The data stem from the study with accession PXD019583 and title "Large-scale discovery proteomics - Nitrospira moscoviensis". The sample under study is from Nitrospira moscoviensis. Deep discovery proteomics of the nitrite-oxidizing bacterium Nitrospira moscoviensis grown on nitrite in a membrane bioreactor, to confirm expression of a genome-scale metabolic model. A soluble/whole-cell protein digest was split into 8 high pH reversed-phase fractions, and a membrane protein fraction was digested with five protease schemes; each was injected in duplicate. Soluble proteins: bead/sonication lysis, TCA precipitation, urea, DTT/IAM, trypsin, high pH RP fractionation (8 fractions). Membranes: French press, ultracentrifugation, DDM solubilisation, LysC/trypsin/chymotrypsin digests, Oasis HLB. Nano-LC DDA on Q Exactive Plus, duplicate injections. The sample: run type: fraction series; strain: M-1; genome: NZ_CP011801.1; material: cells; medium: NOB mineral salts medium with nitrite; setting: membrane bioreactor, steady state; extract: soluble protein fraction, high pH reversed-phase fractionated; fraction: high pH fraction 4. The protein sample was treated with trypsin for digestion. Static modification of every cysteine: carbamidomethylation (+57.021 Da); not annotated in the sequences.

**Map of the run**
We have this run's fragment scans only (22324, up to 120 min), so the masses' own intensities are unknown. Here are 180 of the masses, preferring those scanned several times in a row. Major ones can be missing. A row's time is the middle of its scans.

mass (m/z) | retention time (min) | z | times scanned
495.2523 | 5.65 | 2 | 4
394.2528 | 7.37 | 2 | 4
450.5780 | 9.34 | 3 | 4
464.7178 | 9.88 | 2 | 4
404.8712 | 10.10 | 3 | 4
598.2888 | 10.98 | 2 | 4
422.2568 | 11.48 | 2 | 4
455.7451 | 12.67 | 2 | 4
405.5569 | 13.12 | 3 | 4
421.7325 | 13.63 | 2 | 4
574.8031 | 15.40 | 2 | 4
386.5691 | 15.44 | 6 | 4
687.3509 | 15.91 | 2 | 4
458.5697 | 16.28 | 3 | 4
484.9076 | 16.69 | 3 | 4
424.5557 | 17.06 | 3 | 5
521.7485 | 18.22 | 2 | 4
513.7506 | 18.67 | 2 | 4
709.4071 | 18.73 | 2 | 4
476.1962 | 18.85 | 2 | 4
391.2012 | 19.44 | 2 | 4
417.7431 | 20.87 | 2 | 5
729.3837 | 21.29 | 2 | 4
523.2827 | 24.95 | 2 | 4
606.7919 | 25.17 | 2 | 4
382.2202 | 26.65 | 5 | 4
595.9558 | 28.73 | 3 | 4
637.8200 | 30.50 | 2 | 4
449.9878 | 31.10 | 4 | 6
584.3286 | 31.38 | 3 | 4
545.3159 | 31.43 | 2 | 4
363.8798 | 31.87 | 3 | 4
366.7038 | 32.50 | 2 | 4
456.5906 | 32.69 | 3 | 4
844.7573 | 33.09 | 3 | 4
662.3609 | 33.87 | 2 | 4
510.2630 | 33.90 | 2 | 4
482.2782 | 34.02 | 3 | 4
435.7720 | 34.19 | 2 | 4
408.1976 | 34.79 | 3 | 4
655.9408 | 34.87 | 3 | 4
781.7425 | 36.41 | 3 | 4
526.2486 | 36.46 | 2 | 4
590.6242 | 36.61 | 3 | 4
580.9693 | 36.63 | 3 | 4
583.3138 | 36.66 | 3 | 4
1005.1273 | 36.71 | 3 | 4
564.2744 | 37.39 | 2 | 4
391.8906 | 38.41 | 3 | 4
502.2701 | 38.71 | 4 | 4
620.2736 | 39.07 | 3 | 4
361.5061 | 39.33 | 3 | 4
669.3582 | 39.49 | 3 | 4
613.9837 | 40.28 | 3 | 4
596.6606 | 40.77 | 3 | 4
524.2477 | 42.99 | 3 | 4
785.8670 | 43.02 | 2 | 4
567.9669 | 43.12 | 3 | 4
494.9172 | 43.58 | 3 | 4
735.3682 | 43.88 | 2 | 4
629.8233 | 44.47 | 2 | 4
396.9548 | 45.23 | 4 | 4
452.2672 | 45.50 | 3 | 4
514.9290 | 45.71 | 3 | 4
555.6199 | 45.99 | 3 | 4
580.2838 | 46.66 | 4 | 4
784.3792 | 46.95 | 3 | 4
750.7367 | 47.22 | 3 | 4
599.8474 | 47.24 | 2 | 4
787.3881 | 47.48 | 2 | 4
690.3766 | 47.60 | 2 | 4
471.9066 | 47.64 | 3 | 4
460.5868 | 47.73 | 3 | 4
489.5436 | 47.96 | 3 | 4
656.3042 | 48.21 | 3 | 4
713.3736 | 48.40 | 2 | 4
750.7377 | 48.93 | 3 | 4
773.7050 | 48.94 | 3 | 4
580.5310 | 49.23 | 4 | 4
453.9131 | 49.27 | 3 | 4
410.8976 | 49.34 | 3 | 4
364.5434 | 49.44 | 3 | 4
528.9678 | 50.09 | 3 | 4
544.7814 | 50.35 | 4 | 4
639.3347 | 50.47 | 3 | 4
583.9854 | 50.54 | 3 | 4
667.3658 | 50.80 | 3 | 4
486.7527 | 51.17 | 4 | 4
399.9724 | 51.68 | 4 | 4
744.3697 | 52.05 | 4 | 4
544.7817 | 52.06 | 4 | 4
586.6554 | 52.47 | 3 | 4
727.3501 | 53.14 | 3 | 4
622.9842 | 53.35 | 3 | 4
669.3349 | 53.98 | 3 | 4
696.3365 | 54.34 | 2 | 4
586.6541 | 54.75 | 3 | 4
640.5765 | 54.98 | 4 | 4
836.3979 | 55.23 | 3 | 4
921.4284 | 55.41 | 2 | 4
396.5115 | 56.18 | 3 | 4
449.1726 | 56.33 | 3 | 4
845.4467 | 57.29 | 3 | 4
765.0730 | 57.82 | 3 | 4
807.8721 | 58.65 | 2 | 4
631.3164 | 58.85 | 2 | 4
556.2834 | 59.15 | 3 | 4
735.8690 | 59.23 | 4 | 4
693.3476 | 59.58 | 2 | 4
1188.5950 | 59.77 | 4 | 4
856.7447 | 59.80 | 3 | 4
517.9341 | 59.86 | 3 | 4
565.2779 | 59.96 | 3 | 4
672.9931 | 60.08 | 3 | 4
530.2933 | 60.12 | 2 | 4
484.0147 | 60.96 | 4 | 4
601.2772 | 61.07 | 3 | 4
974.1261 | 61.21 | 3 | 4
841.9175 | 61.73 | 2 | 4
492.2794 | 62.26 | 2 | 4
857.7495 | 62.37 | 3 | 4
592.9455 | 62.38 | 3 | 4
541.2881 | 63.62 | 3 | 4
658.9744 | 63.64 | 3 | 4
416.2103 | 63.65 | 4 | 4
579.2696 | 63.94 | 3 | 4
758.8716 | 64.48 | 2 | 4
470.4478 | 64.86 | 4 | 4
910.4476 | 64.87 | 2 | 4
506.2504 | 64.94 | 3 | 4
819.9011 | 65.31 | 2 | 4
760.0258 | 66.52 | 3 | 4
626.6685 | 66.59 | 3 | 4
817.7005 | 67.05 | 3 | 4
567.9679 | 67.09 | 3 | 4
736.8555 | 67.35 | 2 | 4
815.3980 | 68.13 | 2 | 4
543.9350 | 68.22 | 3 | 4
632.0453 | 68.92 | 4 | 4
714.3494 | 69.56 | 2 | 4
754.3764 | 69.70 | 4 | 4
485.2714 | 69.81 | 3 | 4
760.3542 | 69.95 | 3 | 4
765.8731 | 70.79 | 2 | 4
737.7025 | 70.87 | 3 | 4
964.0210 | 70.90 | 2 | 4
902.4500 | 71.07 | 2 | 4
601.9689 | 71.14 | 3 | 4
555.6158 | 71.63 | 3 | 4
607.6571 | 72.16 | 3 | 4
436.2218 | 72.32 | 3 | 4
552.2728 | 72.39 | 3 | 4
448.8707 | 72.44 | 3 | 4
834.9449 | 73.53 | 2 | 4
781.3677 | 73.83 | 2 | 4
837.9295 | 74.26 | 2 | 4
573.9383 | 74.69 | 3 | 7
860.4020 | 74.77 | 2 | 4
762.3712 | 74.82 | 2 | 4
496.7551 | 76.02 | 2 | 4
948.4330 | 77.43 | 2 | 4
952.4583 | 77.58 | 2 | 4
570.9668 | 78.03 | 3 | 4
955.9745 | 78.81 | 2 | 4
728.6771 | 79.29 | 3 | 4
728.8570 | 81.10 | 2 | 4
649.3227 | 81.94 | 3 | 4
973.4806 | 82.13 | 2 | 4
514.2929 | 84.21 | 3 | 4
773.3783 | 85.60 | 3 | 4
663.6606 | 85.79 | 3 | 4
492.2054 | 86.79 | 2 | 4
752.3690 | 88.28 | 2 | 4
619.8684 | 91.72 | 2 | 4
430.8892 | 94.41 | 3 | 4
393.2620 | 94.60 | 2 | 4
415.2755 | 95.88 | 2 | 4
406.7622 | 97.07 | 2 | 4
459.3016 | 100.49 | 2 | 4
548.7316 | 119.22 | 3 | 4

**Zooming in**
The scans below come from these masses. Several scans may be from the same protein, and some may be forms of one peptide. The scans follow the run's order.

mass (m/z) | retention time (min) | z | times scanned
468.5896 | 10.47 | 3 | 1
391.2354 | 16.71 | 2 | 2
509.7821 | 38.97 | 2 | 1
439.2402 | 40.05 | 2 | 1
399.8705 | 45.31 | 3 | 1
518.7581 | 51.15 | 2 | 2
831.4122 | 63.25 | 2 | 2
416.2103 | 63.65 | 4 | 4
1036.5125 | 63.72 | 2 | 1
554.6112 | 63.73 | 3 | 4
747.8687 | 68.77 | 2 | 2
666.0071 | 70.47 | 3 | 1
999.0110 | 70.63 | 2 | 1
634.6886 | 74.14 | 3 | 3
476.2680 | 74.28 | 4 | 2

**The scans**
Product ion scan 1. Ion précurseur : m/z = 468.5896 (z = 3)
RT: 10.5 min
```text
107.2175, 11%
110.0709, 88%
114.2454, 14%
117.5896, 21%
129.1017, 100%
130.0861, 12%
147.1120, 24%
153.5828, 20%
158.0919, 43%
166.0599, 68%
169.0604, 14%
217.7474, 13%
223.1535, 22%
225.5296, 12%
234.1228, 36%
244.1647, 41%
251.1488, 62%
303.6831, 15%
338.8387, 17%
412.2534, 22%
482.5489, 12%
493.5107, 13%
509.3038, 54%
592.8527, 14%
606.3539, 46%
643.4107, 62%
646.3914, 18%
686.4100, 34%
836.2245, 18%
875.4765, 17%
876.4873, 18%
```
Proposed sequence: NANTKPTAPPPAPK, probability 0.90
Source protein: Uncharacterized protein (NITMOv2_1068, A0A0K2G9G8)
Matched peaks: 129.1017 y1-H2O | 130.0861 y1-NH3 | 147.1120 y1 | 158.0919 a2 | 169.0604 b2-NH3 | 244.1647 y2 | 303.6831 y6++ | 412.2534 y4 | 509.3038 y5 | 606.3539 y6

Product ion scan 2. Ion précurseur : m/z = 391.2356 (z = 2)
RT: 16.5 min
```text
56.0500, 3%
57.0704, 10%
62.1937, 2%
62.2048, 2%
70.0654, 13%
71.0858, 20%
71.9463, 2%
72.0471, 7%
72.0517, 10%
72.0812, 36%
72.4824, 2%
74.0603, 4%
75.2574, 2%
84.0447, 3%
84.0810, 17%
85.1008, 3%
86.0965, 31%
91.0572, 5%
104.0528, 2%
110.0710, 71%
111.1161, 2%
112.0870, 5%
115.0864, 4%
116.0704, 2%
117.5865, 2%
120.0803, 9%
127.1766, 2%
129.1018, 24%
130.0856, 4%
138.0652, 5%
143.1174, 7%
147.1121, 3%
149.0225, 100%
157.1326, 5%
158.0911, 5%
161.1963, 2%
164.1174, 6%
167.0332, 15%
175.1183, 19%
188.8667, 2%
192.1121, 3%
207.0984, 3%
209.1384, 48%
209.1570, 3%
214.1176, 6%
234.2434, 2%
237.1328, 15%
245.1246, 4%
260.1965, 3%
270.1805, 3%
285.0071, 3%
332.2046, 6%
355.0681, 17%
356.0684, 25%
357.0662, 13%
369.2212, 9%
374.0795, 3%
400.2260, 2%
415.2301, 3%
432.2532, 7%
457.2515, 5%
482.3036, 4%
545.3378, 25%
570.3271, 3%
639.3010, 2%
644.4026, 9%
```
Proposed sequence: HVLGLSR, probability 0.98
Source protein: Uncharacterized protein (NITMOv2_3488, A0A0K2GFZ4)
Matched peaks: 72.0812 V immonium | 86.0965 L/I immonium | 110.0710 H immonium | 112.0870 R-NH3 immonium | 158.0911 y1-NH3 | 175.1183 y1 | 209.1384 a2 | 237.1328 b2 | 245.1246 y2-NH3 | 270.1805 internal-VLG | 332.2046 b3-H2O | 415.2301 y4-NH3 | 432.2532 y4 | 545.3378 y5 | 644.4026 y6

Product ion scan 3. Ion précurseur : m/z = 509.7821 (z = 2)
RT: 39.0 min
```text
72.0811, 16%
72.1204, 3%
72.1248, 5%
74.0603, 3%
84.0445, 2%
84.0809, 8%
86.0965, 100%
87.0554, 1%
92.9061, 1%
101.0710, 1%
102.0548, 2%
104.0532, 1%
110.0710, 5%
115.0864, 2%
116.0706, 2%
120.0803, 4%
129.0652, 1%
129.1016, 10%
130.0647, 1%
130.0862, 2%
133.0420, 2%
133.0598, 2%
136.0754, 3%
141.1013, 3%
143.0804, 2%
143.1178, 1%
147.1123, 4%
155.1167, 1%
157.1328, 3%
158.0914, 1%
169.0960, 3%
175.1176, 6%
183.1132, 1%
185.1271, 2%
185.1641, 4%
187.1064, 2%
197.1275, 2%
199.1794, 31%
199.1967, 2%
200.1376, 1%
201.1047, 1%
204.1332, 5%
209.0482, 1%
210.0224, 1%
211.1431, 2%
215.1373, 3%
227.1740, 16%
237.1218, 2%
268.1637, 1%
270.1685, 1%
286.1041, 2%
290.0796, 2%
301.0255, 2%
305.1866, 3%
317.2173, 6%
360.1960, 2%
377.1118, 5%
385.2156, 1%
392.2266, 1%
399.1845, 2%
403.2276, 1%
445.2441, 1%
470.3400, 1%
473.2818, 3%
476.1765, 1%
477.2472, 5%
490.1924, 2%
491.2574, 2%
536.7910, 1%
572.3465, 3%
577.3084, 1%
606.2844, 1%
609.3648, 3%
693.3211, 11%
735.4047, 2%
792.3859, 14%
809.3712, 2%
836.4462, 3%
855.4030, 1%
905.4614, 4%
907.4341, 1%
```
Proposed sequence: ILVSECLGK, probability 0.99
Source protein: Uncharacterized protein (NITMOv2_3488, A0A0K2GFZ4)
Matched peaks: 72.0811 V immonium | 84.0445 E-H2O immonium | 84.0809 K-NH3 immonium | 86.0965 L/I immonium | 102.0548 E immonium | 129.1016 y1-H2O | 130.0862 y1-NH3 | 133.0420 C(cam) immonium | 147.1123 y1 | 187.1064 y2-NH3 | 199.1794 a2 | 204.1332 y2 | 227.1740 b2 | 290.0796 internal-EC | 317.2173 y3 | 377.1118 internal-SEC | 476.1765 internal-VSEC | 477.2472 y4 | 490.1924 internal-SECL | 606.2844 y5 | 693.3211 y6 | 792.3859 y7 | 905.4614 y8

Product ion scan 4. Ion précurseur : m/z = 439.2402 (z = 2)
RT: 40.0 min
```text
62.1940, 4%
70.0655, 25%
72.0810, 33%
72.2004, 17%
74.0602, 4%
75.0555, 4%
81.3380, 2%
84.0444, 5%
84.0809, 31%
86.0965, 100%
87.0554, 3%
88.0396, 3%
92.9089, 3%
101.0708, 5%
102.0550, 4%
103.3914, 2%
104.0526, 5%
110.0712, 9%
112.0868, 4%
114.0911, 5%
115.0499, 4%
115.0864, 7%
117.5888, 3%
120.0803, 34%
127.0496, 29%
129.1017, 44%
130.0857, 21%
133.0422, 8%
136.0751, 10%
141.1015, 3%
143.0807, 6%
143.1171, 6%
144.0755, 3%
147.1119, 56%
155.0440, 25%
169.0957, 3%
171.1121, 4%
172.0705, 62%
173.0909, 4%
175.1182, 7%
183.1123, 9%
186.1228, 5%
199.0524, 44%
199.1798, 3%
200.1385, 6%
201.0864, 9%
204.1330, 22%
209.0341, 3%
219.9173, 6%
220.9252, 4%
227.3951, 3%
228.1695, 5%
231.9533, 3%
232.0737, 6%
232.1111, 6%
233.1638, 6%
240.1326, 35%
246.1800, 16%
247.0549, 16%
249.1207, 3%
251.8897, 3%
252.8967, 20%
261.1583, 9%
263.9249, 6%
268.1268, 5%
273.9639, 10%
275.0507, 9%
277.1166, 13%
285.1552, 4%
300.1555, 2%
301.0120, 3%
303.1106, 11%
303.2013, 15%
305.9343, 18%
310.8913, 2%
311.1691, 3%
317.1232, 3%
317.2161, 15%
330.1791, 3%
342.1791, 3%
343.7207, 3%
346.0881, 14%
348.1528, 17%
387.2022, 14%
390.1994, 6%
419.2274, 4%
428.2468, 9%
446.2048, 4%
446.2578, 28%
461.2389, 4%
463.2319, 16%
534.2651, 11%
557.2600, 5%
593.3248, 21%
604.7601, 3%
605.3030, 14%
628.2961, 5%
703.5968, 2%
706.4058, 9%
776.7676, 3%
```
Proposed sequence: GNLFEAVK, probability 0.99
Source protein: Uncharacterized protein (NITMOv2_3488, A0A0K2GFZ4)
Matched peaks: 72.0810 V immonium | 84.0444 E-H2O immonium | 84.0809 K-NH3 immonium | 86.0965 L/I immonium | 87.0554 N immonium | 102.0550 E immonium | 120.0803 F immonium | 129.1017 y1-H2O | 130.0857 y1-NH3 | 144.0755 a2 | 147.1119 y1 | 155.0440 b2-NH3 | 172.0705 b2 | 228.1695 y2-H2O | 246.1800 y2 | 268.1268 b3-NH3 | 285.1552 b3 | 300.1555 internal-EAV | 317.2161 y3 | 348.1528 internal-FEA | 390.1994 internal-LFE | 428.2468 y4-H2O | 446.2578 y4 | 461.2389 internal-LFEA | 593.3248 y5 | 706.4058 y6

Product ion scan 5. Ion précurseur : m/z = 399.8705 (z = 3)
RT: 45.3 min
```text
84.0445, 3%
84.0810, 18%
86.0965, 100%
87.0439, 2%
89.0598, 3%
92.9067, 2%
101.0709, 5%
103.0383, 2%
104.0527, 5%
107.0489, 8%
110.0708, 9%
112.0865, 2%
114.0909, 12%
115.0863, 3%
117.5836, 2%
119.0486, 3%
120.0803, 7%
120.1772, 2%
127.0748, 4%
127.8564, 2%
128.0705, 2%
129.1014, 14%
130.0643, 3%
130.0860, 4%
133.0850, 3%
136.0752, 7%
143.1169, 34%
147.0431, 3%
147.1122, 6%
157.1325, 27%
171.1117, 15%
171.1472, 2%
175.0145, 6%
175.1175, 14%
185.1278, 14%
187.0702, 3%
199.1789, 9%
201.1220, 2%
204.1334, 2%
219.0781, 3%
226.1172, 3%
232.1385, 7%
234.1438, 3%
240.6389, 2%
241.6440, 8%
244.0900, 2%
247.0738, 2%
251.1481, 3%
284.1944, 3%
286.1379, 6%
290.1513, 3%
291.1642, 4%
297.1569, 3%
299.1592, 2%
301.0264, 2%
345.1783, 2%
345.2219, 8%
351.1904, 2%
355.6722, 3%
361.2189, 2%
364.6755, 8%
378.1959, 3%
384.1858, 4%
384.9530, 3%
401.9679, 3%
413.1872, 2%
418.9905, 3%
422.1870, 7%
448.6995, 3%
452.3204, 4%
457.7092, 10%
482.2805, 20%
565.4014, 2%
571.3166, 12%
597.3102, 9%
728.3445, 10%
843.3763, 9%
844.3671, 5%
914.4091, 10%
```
Proposed sequence: LAVADMDHLGR, probability 0.99
Source protein: Polyamine aminopropyltransferase (speE, A0A0K2GJR7)
Matched peaks: 86.0965 L/I immonium | 104.0527 M immonium | 110.0708 H immonium | 112.0865 R-NH3 immonium | 143.1169 internal-AV-CO | 157.1325 a2 | 171.1117 internal-AV | 175.1175 y1 | 185.1278 b2 | 187.0702 internal-AD | 219.0781 internal-DM-CO | 232.1385 y2 | 241.6440 y4++ | 247.0738 internal-DM | 251.1481 internal-HL | 284.1944 b3 | 286.1379 internal-VAD | 290.1513 y5-H2O++ | 299.1592 y5++ | 345.2219 y3 | 355.6722 y6-H2O++ | 364.6755 y6++ | 413.1872 y7-H2O++ | 422.1870 y7++ | 448.6995 y8-H2O++ | 457.7092 y8++ | 482.2805 y4 | 597.3102 y5 | 728.3445 y6 | 843.3763 y7 | 914.4091 y8

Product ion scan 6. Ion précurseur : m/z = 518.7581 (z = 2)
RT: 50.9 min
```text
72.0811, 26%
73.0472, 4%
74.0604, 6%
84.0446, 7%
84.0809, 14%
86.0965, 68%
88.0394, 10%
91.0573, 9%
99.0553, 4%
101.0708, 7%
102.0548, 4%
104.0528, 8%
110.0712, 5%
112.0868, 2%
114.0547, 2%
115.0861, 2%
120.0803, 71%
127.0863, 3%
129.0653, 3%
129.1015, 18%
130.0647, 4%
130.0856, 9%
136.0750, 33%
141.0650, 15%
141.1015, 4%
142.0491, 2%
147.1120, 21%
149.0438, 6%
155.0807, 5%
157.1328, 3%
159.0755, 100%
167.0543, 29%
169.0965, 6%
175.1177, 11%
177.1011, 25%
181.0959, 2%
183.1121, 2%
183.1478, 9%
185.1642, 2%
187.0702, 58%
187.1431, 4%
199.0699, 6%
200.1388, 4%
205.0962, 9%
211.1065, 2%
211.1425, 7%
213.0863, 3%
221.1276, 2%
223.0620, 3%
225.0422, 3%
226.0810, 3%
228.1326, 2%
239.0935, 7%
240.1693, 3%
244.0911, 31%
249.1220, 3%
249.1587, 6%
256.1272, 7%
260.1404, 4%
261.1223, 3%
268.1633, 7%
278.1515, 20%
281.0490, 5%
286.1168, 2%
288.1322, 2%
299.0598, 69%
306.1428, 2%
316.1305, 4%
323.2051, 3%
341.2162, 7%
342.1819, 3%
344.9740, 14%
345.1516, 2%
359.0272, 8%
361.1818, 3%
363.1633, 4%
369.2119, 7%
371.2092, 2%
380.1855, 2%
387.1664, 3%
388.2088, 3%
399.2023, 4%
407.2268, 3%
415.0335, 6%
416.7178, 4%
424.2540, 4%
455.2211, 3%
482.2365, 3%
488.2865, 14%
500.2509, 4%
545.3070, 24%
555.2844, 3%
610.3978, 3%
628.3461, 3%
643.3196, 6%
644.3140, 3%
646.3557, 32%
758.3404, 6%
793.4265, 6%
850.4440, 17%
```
Proposed sequence: DAGFTGPLMK, probability 0.99
Source protein: ATP-citrate lyase, beta subunit (aclB, A0A0K2G827)
Matched peaks: 74.0604 T immonium | 84.0809 K-NH3 immonium | 86.0965 L/I immonium | 88.0394 a1 | 101.0708 internal-AG-CO | 104.0528 M immonium | 120.0803 F immonium | 127.0863 internal-GP-CO | 129.0653 internal-AG | 129.1015 y1-H2O | 130.0856 y1-NH3 | 147.1120 y1 | 155.0807 internal-GP | 159.0755 a2 | 177.1011 internal-GF-CO | 183.1478 internal-PL-CO | 187.0702 b2 | 205.0962 internal-GF | 211.1425 internal-PL | 221.1276 internal-FT-CO | 226.0810 b3-H2O | 244.0911 b3 | 249.1220 internal-FT | 256.1272 internal-TGP | 260.1404 y2-H2O | 261.1223 y2-NH3 | 268.1633 internal-GPL | 278.1515 y2 | 288.1322 internal-GFT-H2O | 306.1428 internal-GFT | 342.1819 internal-PLM | 363.1633 internal-GFTG | 369.2119 internal-TGPL | 388.2088 y7-H2O++ | 399.2023 internal-GPLM | 416.7178 y8-H2O++ | 488.2865 y4 | 545.3070 y5 | 628.3461 y6-H2O | 646.3557 y6 | 793.4265 y7 | 850.4440 y8

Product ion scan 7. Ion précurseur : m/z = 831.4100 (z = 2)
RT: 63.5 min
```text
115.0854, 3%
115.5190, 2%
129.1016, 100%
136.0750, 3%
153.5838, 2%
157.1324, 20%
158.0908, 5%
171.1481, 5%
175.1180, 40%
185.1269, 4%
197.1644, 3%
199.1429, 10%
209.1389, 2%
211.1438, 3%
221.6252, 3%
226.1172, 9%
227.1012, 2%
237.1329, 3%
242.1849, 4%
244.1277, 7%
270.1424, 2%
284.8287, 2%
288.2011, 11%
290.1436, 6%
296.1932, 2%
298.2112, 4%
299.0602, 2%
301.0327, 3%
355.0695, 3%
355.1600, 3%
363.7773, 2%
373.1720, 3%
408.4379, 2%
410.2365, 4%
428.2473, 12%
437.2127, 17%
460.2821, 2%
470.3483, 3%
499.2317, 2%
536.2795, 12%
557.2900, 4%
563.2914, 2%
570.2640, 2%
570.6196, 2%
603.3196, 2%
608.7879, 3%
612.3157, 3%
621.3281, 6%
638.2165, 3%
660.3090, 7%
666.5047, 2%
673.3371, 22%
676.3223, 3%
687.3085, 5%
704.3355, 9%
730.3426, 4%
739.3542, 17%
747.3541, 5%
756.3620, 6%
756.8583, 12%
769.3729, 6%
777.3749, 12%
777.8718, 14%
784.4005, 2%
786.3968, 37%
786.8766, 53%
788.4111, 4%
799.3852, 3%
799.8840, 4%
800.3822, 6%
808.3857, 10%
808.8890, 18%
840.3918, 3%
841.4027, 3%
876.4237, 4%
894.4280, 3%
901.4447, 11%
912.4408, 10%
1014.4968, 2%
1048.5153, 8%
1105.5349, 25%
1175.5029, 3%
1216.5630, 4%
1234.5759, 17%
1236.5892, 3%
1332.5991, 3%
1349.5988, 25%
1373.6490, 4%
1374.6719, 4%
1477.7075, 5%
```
Proposed sequence: ALKDEGFDIHVFDR, probability 0.99
Source protein: ATP-citrate lyase, beta subunit (aclB, A0A0K2G827)
Matched peaks: 157.1324 a2 | 158.0908 y1-NH3 | 175.1180 y1 | 185.1269 b2 | 290.1436 y2 | 296.1932 b3-NH3 | 355.1600 internal-KDE-H2O | 373.1720 internal-KDE | 410.2365 b4-H2O | 428.2473 b4 | 437.2127 y3 | 536.2795 y4 | 557.2900 b5 | 608.7879 y10-H2O++ | 673.3371 y5 | 730.3426 y12-H2O++ | 739.3542 y12++ | 901.4447 y7 | 1048.5153 y8 | 1105.5349 y9 | 1216.5630 y10-H2O | 1234.5759 y10 | 1349.5988 y11 | 1477.7075 y12

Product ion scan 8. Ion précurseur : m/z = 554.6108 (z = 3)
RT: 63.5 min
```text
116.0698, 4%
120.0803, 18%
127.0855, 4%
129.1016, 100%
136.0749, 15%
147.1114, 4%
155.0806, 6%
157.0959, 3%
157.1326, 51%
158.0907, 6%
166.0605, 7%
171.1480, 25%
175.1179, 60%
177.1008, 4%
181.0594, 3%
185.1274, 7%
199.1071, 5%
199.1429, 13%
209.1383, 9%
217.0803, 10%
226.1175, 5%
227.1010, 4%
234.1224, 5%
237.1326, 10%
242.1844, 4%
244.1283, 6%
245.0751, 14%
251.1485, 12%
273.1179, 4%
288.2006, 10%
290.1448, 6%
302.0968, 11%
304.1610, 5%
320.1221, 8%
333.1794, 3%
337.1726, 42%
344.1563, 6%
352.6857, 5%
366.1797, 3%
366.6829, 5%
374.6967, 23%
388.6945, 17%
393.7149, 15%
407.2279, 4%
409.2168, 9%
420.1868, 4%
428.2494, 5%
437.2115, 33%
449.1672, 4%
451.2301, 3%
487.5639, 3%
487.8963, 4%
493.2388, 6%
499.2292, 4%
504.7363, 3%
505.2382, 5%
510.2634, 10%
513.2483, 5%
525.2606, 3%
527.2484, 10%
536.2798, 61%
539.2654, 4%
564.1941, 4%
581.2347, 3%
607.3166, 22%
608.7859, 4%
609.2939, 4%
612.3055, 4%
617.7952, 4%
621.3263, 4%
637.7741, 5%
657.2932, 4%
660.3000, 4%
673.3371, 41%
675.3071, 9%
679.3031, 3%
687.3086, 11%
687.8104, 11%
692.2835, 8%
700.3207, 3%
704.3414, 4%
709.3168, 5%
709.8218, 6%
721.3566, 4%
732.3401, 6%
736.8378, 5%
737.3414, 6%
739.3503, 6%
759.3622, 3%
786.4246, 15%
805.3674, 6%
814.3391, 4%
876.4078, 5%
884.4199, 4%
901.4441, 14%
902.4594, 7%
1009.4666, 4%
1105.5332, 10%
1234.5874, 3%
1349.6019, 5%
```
Same neutral mass as scan 7, in a different charge state and at about the same time. Recurring here: that scan's y3, y4, y5, y7, y9, y10, y11 and y12++.
Proposed sequence: ALKDEGFDIHVFDR, probability 0.99
Source protein: ATP-citrate lyase, beta subunit (aclB, A0A0K2G827)
Matched peaks: 120.0803 F immonium | 157.1326 a2 | 158.0907 y1-NH3 | 175.1179 y1 | 185.1274 b2 | 209.1383 internal-HV-CO | 217.0803 internal-DE-CO | 237.1326 internal-HV | 242.1844 internal-LK | 244.1283 internal-KD | 245.0751 internal-DE | 251.1485 internal-IH | 273.1179 y2-NH3 | 290.1448 y2 | 302.0968 internal-DEG | 320.1221 internal-GFD | 337.1726 y5++ | 393.7149 y6++ | 420.1868 y3-NH3 | 428.2494 b4 | 437.2115 y3 | 449.1672 internal-DEGF | 451.2301 y7++ | 493.2388 y12+++ | 499.2292 internal-HVFD | 536.2798 y4 | 608.7859 y10-H2O++ | 617.7952 y10++ | 673.3371 y5 | 675.3071 y11++ | 739.3503 y12++ | 786.4246 y6 | 876.4078 b8 | 884.4199 y7-NH3 | 901.4441 y7 | 1105.5332 y9 | 1234.5874 y10 | 1349.6019 y11

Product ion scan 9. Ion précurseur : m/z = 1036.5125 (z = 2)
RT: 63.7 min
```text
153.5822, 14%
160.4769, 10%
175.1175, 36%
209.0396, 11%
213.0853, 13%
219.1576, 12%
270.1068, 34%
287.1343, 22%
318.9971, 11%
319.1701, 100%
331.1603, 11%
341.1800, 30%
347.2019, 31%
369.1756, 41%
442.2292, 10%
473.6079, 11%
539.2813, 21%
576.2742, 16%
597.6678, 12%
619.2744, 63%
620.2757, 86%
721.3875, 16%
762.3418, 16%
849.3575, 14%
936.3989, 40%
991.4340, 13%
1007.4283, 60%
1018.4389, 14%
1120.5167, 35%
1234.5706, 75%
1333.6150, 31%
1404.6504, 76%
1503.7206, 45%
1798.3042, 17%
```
Proposed sequence: LSPDGVVAVNLASSGEGGDTAR, probability 0.99
Source protein: Polyamine aminopropyltransferase (speE, A0A0K2GJR7)
Matched peaks: 175.1175 y1 | 213.0853 internal-PD | 270.1068 internal-PDG | 347.2019 y3 | 369.1756 internal-PDGV | 539.2813 internal-PDGVVA | 576.2742 y6 | 721.3875 b8-H2O | 762.3418 y8 | 849.3575 y9 | 936.3989 y10 | 1007.4283 y11 | 1120.5167 y12 | 1234.5706 y13 | 1333.6150 y14 | 1404.6504 y15 | 1503.7206 y16

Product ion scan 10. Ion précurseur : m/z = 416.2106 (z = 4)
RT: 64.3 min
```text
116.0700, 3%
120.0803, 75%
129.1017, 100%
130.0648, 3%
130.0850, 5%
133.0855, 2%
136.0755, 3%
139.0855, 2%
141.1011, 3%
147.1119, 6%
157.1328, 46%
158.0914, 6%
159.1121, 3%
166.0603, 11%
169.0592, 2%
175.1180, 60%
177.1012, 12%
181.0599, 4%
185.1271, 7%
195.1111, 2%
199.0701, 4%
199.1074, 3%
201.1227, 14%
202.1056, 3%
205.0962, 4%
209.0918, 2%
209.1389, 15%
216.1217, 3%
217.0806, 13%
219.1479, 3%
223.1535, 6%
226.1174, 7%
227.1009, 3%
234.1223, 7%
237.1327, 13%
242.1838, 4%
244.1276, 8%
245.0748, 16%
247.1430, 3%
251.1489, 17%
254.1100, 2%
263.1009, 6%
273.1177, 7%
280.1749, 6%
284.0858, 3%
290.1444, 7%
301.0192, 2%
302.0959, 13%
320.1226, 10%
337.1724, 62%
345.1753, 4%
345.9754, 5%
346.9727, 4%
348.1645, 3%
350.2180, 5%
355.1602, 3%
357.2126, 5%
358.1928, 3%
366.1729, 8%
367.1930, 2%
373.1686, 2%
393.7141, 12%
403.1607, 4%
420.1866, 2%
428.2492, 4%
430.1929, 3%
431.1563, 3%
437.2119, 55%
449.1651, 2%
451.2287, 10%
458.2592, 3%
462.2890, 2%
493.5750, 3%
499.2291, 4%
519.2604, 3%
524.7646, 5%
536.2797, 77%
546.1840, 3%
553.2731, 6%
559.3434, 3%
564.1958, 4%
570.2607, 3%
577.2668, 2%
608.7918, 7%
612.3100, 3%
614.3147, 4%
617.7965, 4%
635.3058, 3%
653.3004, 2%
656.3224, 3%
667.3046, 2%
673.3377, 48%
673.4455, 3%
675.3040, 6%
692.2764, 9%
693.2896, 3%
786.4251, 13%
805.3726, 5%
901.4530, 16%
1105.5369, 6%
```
The same neutral mass as scan 8, in a different charge state. Shared peaks include that scan's y5++, y6, y6++, y7, y7++, y9, y10++ and y11++.
Proposed sequence: ALKDEGFDIHVFDR, probability 0.99
Source protein: ATP-citrate lyase, beta subunit (aclB, A0A0K2G827)
Matched peaks: 120.0803 F immonium | 157.1328 a2 | 158.0914 y1-NH3 | 175.1180 y1 | 177.1012 internal-GF-CO | 185.1271 b2 | 205.0962 internal-GF | 209.1389 internal-HV-CO | 217.0806 internal-DE-CO | 219.1479 internal-VF-CO | 223.1535 internal-IH-CO | 237.1327 internal-HV | 242.1838 internal-LK | 244.1276 internal-KD | 245.0748 internal-DE | 247.1430 internal-VF | 251.1489 internal-IH | 263.1009 internal-FD | 273.1177 y2-NH3 | 284.0858 internal-DEG-H2O | 290.1444 y2 | 302.0959 internal-DEG | 320.1226 internal-GFD | 337.1724 y5++ | 350.2180 internal-IHV | 355.1602 internal-KDE-H2O | 357.2126 internal-LKD | 366.1729 internal-DIH | 373.1686 internal-KDE | 393.7141 y6++ | 420.1866 y3-NH3 | 428.2492 b4 | 430.1929 b8-NH3++ | 437.2119 y3 | 449.1651 internal-DEGF | 451.2287 y7++ | 499.2291 internal-HVFD | 519.2604 y4-NH3 | 524.7646 y8++ | 536.2797 y4 | 553.2731 y9++ | 608.7918 y10-H2O++ | 614.3147 b6 | 617.7965 y10++ | 673.3377 y5 | 675.3040 y11++ | 786.4251 y6 | 901.4530 y7 | 1105.5369 y9

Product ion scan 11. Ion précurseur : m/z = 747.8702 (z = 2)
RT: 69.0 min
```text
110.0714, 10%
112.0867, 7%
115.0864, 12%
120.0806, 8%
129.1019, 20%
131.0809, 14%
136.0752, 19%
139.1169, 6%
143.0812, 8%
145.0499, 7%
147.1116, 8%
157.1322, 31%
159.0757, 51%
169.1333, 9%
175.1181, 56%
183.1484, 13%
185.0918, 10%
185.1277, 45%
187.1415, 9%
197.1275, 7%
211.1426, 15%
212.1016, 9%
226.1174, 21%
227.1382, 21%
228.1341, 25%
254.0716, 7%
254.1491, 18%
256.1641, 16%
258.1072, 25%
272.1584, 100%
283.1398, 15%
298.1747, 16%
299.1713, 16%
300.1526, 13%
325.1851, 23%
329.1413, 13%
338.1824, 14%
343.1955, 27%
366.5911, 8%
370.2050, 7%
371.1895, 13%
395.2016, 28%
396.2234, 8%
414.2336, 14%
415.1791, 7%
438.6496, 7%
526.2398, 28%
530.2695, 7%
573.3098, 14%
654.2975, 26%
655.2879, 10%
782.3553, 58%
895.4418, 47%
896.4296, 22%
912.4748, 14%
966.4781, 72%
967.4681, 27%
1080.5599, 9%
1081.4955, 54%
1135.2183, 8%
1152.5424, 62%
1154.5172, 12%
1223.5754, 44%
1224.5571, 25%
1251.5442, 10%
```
Proposed sequence: SALAADALQQMGYR, probability 0.99
Source protein: Rhodanese-like protein (NITMOv2_1688, A0A0K2GAY3)
Matched peaks: 112.0867 R-NH3 immonium | 115.0864 internal-AA-CO | 131.0809 a2 | 136.0752 Y immonium | 143.0812 internal-AA | 157.1322 internal-AL-CO | 159.0757 b2 | 175.1181 y1 | 185.1277 internal-AL | 254.1491 b3-H2O | 256.1641 internal-ALA | 258.1072 internal-AAD | 272.1584 b3 | 300.1526 internal-DAL | 325.1851 b4-H2O | 329.1413 internal-AADA | 338.1824 y2 | 343.1955 b4 | 370.2050 internal-LQQ | 371.1895 internal-LAAD | 395.2016 y3 | 396.2234 b5-H2O | 414.2336 b5 | 526.2398 y4 | 654.2975 y5 | 782.3553 y6 | 895.4418 y7 | 966.4781 y8 | 1081.4955 y9 | 1152.5424 y10 | 1223.5754 y11

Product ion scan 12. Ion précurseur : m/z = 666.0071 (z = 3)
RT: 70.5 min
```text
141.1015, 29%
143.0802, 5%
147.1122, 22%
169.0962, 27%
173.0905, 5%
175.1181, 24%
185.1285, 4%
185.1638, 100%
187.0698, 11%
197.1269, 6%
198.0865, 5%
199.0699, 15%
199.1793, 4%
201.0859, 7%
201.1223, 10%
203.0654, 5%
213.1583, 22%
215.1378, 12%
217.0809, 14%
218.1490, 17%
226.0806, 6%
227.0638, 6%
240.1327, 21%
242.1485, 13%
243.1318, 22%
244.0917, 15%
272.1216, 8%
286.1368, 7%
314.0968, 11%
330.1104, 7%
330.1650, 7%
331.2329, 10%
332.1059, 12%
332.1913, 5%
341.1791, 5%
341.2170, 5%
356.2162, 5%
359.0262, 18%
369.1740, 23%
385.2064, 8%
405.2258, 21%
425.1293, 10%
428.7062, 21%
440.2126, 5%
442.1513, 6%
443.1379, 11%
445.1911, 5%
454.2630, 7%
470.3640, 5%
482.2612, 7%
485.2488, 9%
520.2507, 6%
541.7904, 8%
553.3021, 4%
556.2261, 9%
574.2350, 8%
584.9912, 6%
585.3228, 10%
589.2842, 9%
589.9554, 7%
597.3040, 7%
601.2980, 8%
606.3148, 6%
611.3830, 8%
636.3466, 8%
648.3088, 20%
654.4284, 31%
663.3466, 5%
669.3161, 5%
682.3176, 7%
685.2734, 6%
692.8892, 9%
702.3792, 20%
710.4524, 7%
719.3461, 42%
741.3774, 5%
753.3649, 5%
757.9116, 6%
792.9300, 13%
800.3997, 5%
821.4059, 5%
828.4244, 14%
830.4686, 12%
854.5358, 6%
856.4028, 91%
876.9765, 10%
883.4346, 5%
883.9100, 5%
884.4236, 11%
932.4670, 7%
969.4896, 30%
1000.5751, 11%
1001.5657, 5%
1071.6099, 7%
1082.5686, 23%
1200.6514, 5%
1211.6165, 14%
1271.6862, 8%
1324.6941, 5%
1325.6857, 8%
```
Proposed sequence: VIQDSELELIHAQDVMR, probability 0.99
Source protein: Uncharacterized protein (NITMOv2_3488, A0A0K2GFZ4)
Matched peaks: 175.1181 y1 | 185.1638 a2 | 213.1583 b2 | 314.0968 internal-DSE-H2O | 330.1650 internal-SEL | 332.1059 internal-DSE | 341.2170 b3 | 356.2162 internal-LEL | 405.2258 y3 | 428.7062 y7++ | 445.1911 internal-DSEL | 485.2488 y8++ | 520.2507 y4 | 541.7904 y9++ | 597.3040 y10-H2O++ | 606.3148 y10++ | 648.3088 y5 | 719.3461 y6 | 856.4028 y7 | 883.4346 y15-H2O++ | 883.9100 y15-NH3++ | 969.4896 y8 | 1082.5686 y9 | 1211.6165 y10 | 1324.6941 y11
Probable second peptide in the scan: AGIPAAEIAEAGLKGQADIAK, charge 3, m/z 665.36; its peaks: 147.1122 y1 | 218.1490 y2 | 242.1485 b3 | 331.2329 y3 | 702.3792 y7 | 830.4686 y8 | 1000.5751 y10 | 1071.6099 y11 | 1200.6514 y12 | 1271.6862 y13

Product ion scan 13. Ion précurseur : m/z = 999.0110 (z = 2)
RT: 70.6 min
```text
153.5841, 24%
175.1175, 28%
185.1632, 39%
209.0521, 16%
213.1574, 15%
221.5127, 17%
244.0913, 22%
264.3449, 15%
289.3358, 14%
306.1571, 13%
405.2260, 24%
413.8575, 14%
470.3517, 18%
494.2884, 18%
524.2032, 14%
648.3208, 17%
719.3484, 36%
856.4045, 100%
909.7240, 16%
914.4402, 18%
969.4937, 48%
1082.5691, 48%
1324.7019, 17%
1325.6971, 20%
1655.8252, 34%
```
Proposed sequence: VIQDSELELIHAQDVMR picked at isotope +1, probability 0.99
Source protein: Uncharacterized protein (NITMOv2_3488, A0A0K2GFZ4)
Matched peaks: 175.1175 y1 | 185.1632 a2 | 213.1574 b2 | 244.0913 internal-QD | 306.1571 y2 | 405.2260 y3 | 648.3208 y5 | 719.3484 y6 | 856.4045 y7 | 914.4402 b8 | 969.4937 y8 | 1082.5691 y9 | 1324.7019 y11 | 1325.6971 y11 13C | 1655.8252 y14

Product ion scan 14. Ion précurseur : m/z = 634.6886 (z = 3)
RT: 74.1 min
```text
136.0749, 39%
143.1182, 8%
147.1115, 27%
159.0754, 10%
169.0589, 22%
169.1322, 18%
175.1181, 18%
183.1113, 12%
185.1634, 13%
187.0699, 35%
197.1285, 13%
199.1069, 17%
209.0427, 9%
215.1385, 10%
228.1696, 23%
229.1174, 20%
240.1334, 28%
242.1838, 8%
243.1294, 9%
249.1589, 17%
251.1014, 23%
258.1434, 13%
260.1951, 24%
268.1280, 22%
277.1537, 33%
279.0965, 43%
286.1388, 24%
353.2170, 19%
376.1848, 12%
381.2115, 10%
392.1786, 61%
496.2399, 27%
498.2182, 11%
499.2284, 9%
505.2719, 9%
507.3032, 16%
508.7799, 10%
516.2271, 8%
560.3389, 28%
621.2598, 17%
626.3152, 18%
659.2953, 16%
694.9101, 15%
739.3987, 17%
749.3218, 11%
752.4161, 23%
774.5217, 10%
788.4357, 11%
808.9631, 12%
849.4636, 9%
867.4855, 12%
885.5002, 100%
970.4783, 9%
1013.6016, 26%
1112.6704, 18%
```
Proposed sequence: EGVLDYLVKPVEGDKLK, probability 0.99
Source protein: Putative Response regulator, CheY-like (NITMOv2_4091, A0A0K2GHP0)
Matched peaks: 136.0749 Y immonium | 147.1115 y1 | 159.0754 a2 | 169.0589 b2-H2O | 169.1322 internal-PV-CO | 187.0699 b2 | 197.1285 internal-PV | 228.1696 internal-VK | 229.1174 internal-LD | 242.1838 y2-H2O | 249.1589 internal-YL-CO | 251.1014 internal-DY-CO | 258.1434 a3 | 260.1951 y2 | 268.1280 b3-H2O | 277.1537 internal-YL | 279.0965 internal-DY | 286.1388 b3 | 381.2115 b4-H2O | 392.1786 internal-LDY | 496.2399 b5-H2O | 498.2182 internal-PVEGD | 507.3032 y9++ | 560.3389 y5 | 626.3152 internal-PVEGDK | 659.2953 b6-H2O | 694.9101 y12++ | 752.4161 y13++ | 788.4357 y7 | 808.9631 y14++ | 867.4855 y8-H2O | 885.5002 y8 | 1013.6016 y9 | 1112.6704 y10

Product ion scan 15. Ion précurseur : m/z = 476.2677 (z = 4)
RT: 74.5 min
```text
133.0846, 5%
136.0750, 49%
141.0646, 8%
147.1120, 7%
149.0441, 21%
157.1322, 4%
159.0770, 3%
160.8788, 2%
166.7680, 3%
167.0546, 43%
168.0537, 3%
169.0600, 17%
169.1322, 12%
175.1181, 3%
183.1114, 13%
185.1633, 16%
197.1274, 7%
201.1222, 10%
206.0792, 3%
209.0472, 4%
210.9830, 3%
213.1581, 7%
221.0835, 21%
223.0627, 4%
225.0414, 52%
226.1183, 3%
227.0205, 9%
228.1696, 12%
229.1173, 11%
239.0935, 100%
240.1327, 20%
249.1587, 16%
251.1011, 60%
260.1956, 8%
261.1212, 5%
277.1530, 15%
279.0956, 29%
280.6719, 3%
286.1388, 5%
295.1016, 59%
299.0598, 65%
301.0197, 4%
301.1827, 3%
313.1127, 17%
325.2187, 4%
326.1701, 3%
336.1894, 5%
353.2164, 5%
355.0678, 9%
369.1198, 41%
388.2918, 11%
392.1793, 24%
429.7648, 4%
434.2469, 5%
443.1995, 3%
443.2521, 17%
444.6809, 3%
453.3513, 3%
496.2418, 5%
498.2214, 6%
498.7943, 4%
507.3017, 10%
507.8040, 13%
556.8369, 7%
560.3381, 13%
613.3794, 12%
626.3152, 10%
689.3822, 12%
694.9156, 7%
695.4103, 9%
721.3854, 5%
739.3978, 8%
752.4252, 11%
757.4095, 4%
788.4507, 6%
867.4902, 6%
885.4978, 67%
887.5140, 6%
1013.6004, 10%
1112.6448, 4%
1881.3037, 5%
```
Same neutral mass as scan 14, in a different charge state and at about the same time. Shared peaks include that scan's y2, y5, y7, y8, y9, y9++, y12++ and y13++.
Proposed sequence: EGVLDYLVKPVEGDKLK, probability 0.99
Source protein: Putative Response regulator, CheY-like (NITMOv2_4091, A0A0K2GHP0)
Matched peaks: 136.0750 Y immonium | 147.1120 y1 | 159.0770 a2 | 169.0600 b2-H2O | 260.1956 y2 | 280.6719 y5++ | 286.1388 b3 | 326.1701 internal-PVE | 336.1894 y6-H2O++ | 388.2918 y3 | 392.1793 internal-LDY | 434.2469 y8-H2O++ | 443.2521 y8++ | 496.2418 b5-H2O | 498.2214 internal-PVEGD | 498.7943 y9-NH3++ | 507.3017 y9++ | 556.8369 y10++ | 560.3381 y5 | 613.3794 y11++ | 626.3152 internal-PVEGDK | 689.3822 y6 | 694.9156 y12++ | 752.4252 y13++ | 788.4507 y7 | 867.4902 y8-H2O | 885.4978 y8 | 1013.6004 y9

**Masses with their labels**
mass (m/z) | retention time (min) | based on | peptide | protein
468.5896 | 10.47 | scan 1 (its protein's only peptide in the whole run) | NANTKPTAPPPAPK | Uncharacterized protein (A0A0K2G9G8) (rests on one peptide)
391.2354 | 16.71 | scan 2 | HVLGLSR | Uncharacterized protein (A0A0K2GFZ4)
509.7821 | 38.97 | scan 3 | ILVSECLGK | Uncharacterized protein (A0A0K2GFZ4)
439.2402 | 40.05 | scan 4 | GNLFEAVK | Uncharacterized protein (A0A0K2GFZ4)
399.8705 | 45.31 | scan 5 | LAVADMDHLGR | speE
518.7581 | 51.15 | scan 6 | DAGFTGPLMK | aclB
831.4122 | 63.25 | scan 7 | ALKDEGFDIHVFDR | aclB
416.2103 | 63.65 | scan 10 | ALKDEGFDIHVFDR | aclB
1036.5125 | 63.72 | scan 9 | LSPDGVVAVNLASSGEGGDTAR | speE
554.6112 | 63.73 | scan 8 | ALKDEGFDIHVFDR | aclB
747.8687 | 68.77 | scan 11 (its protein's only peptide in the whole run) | SALAADALQQMGYR | Rhodanese-like protein (A0A0K2GAY3) (rests on one peptide)
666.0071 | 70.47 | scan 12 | VIQDSELELIHAQDVMR | Uncharacterized protein (A0A0K2GFZ4)
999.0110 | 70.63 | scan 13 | VIQDSELELIHAQDVMR picked at isotope +1 | Uncharacterized protein (A0A0K2GFZ4)
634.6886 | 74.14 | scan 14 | EGVLDYLVKPVEGDKLK | Putative Response regulator, CheY-like (A0A0K2GHP0)
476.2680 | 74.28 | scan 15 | EGVLDYLVKPVEGDKLK | Putative Response regulator, CheY-like (A0A0K2GHP0)

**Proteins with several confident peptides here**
- Scans 2, 3, 4, 12 and 13: 4 peptides of Uncharacterized protein (NITMOv2_3488, A0A0K2GFZ4). These scans cover residues 28-34, 163-179, 200-208 and 257-264 of its 368 residues.
- Scans 5 and 9: 2 peptides of Polyamine aminopropyltransferase (speE, A0A0K2GJR7). These scans cover residues 137-147 and 389-410 of its 516 residues.
- Scans 6, 7, 8 and 10: 2 peptides of ATP-citrate lyase, beta subunit (aclB, A0A0K2G827). These scans cover residues 157-166 and 371-384 of its 398 residues.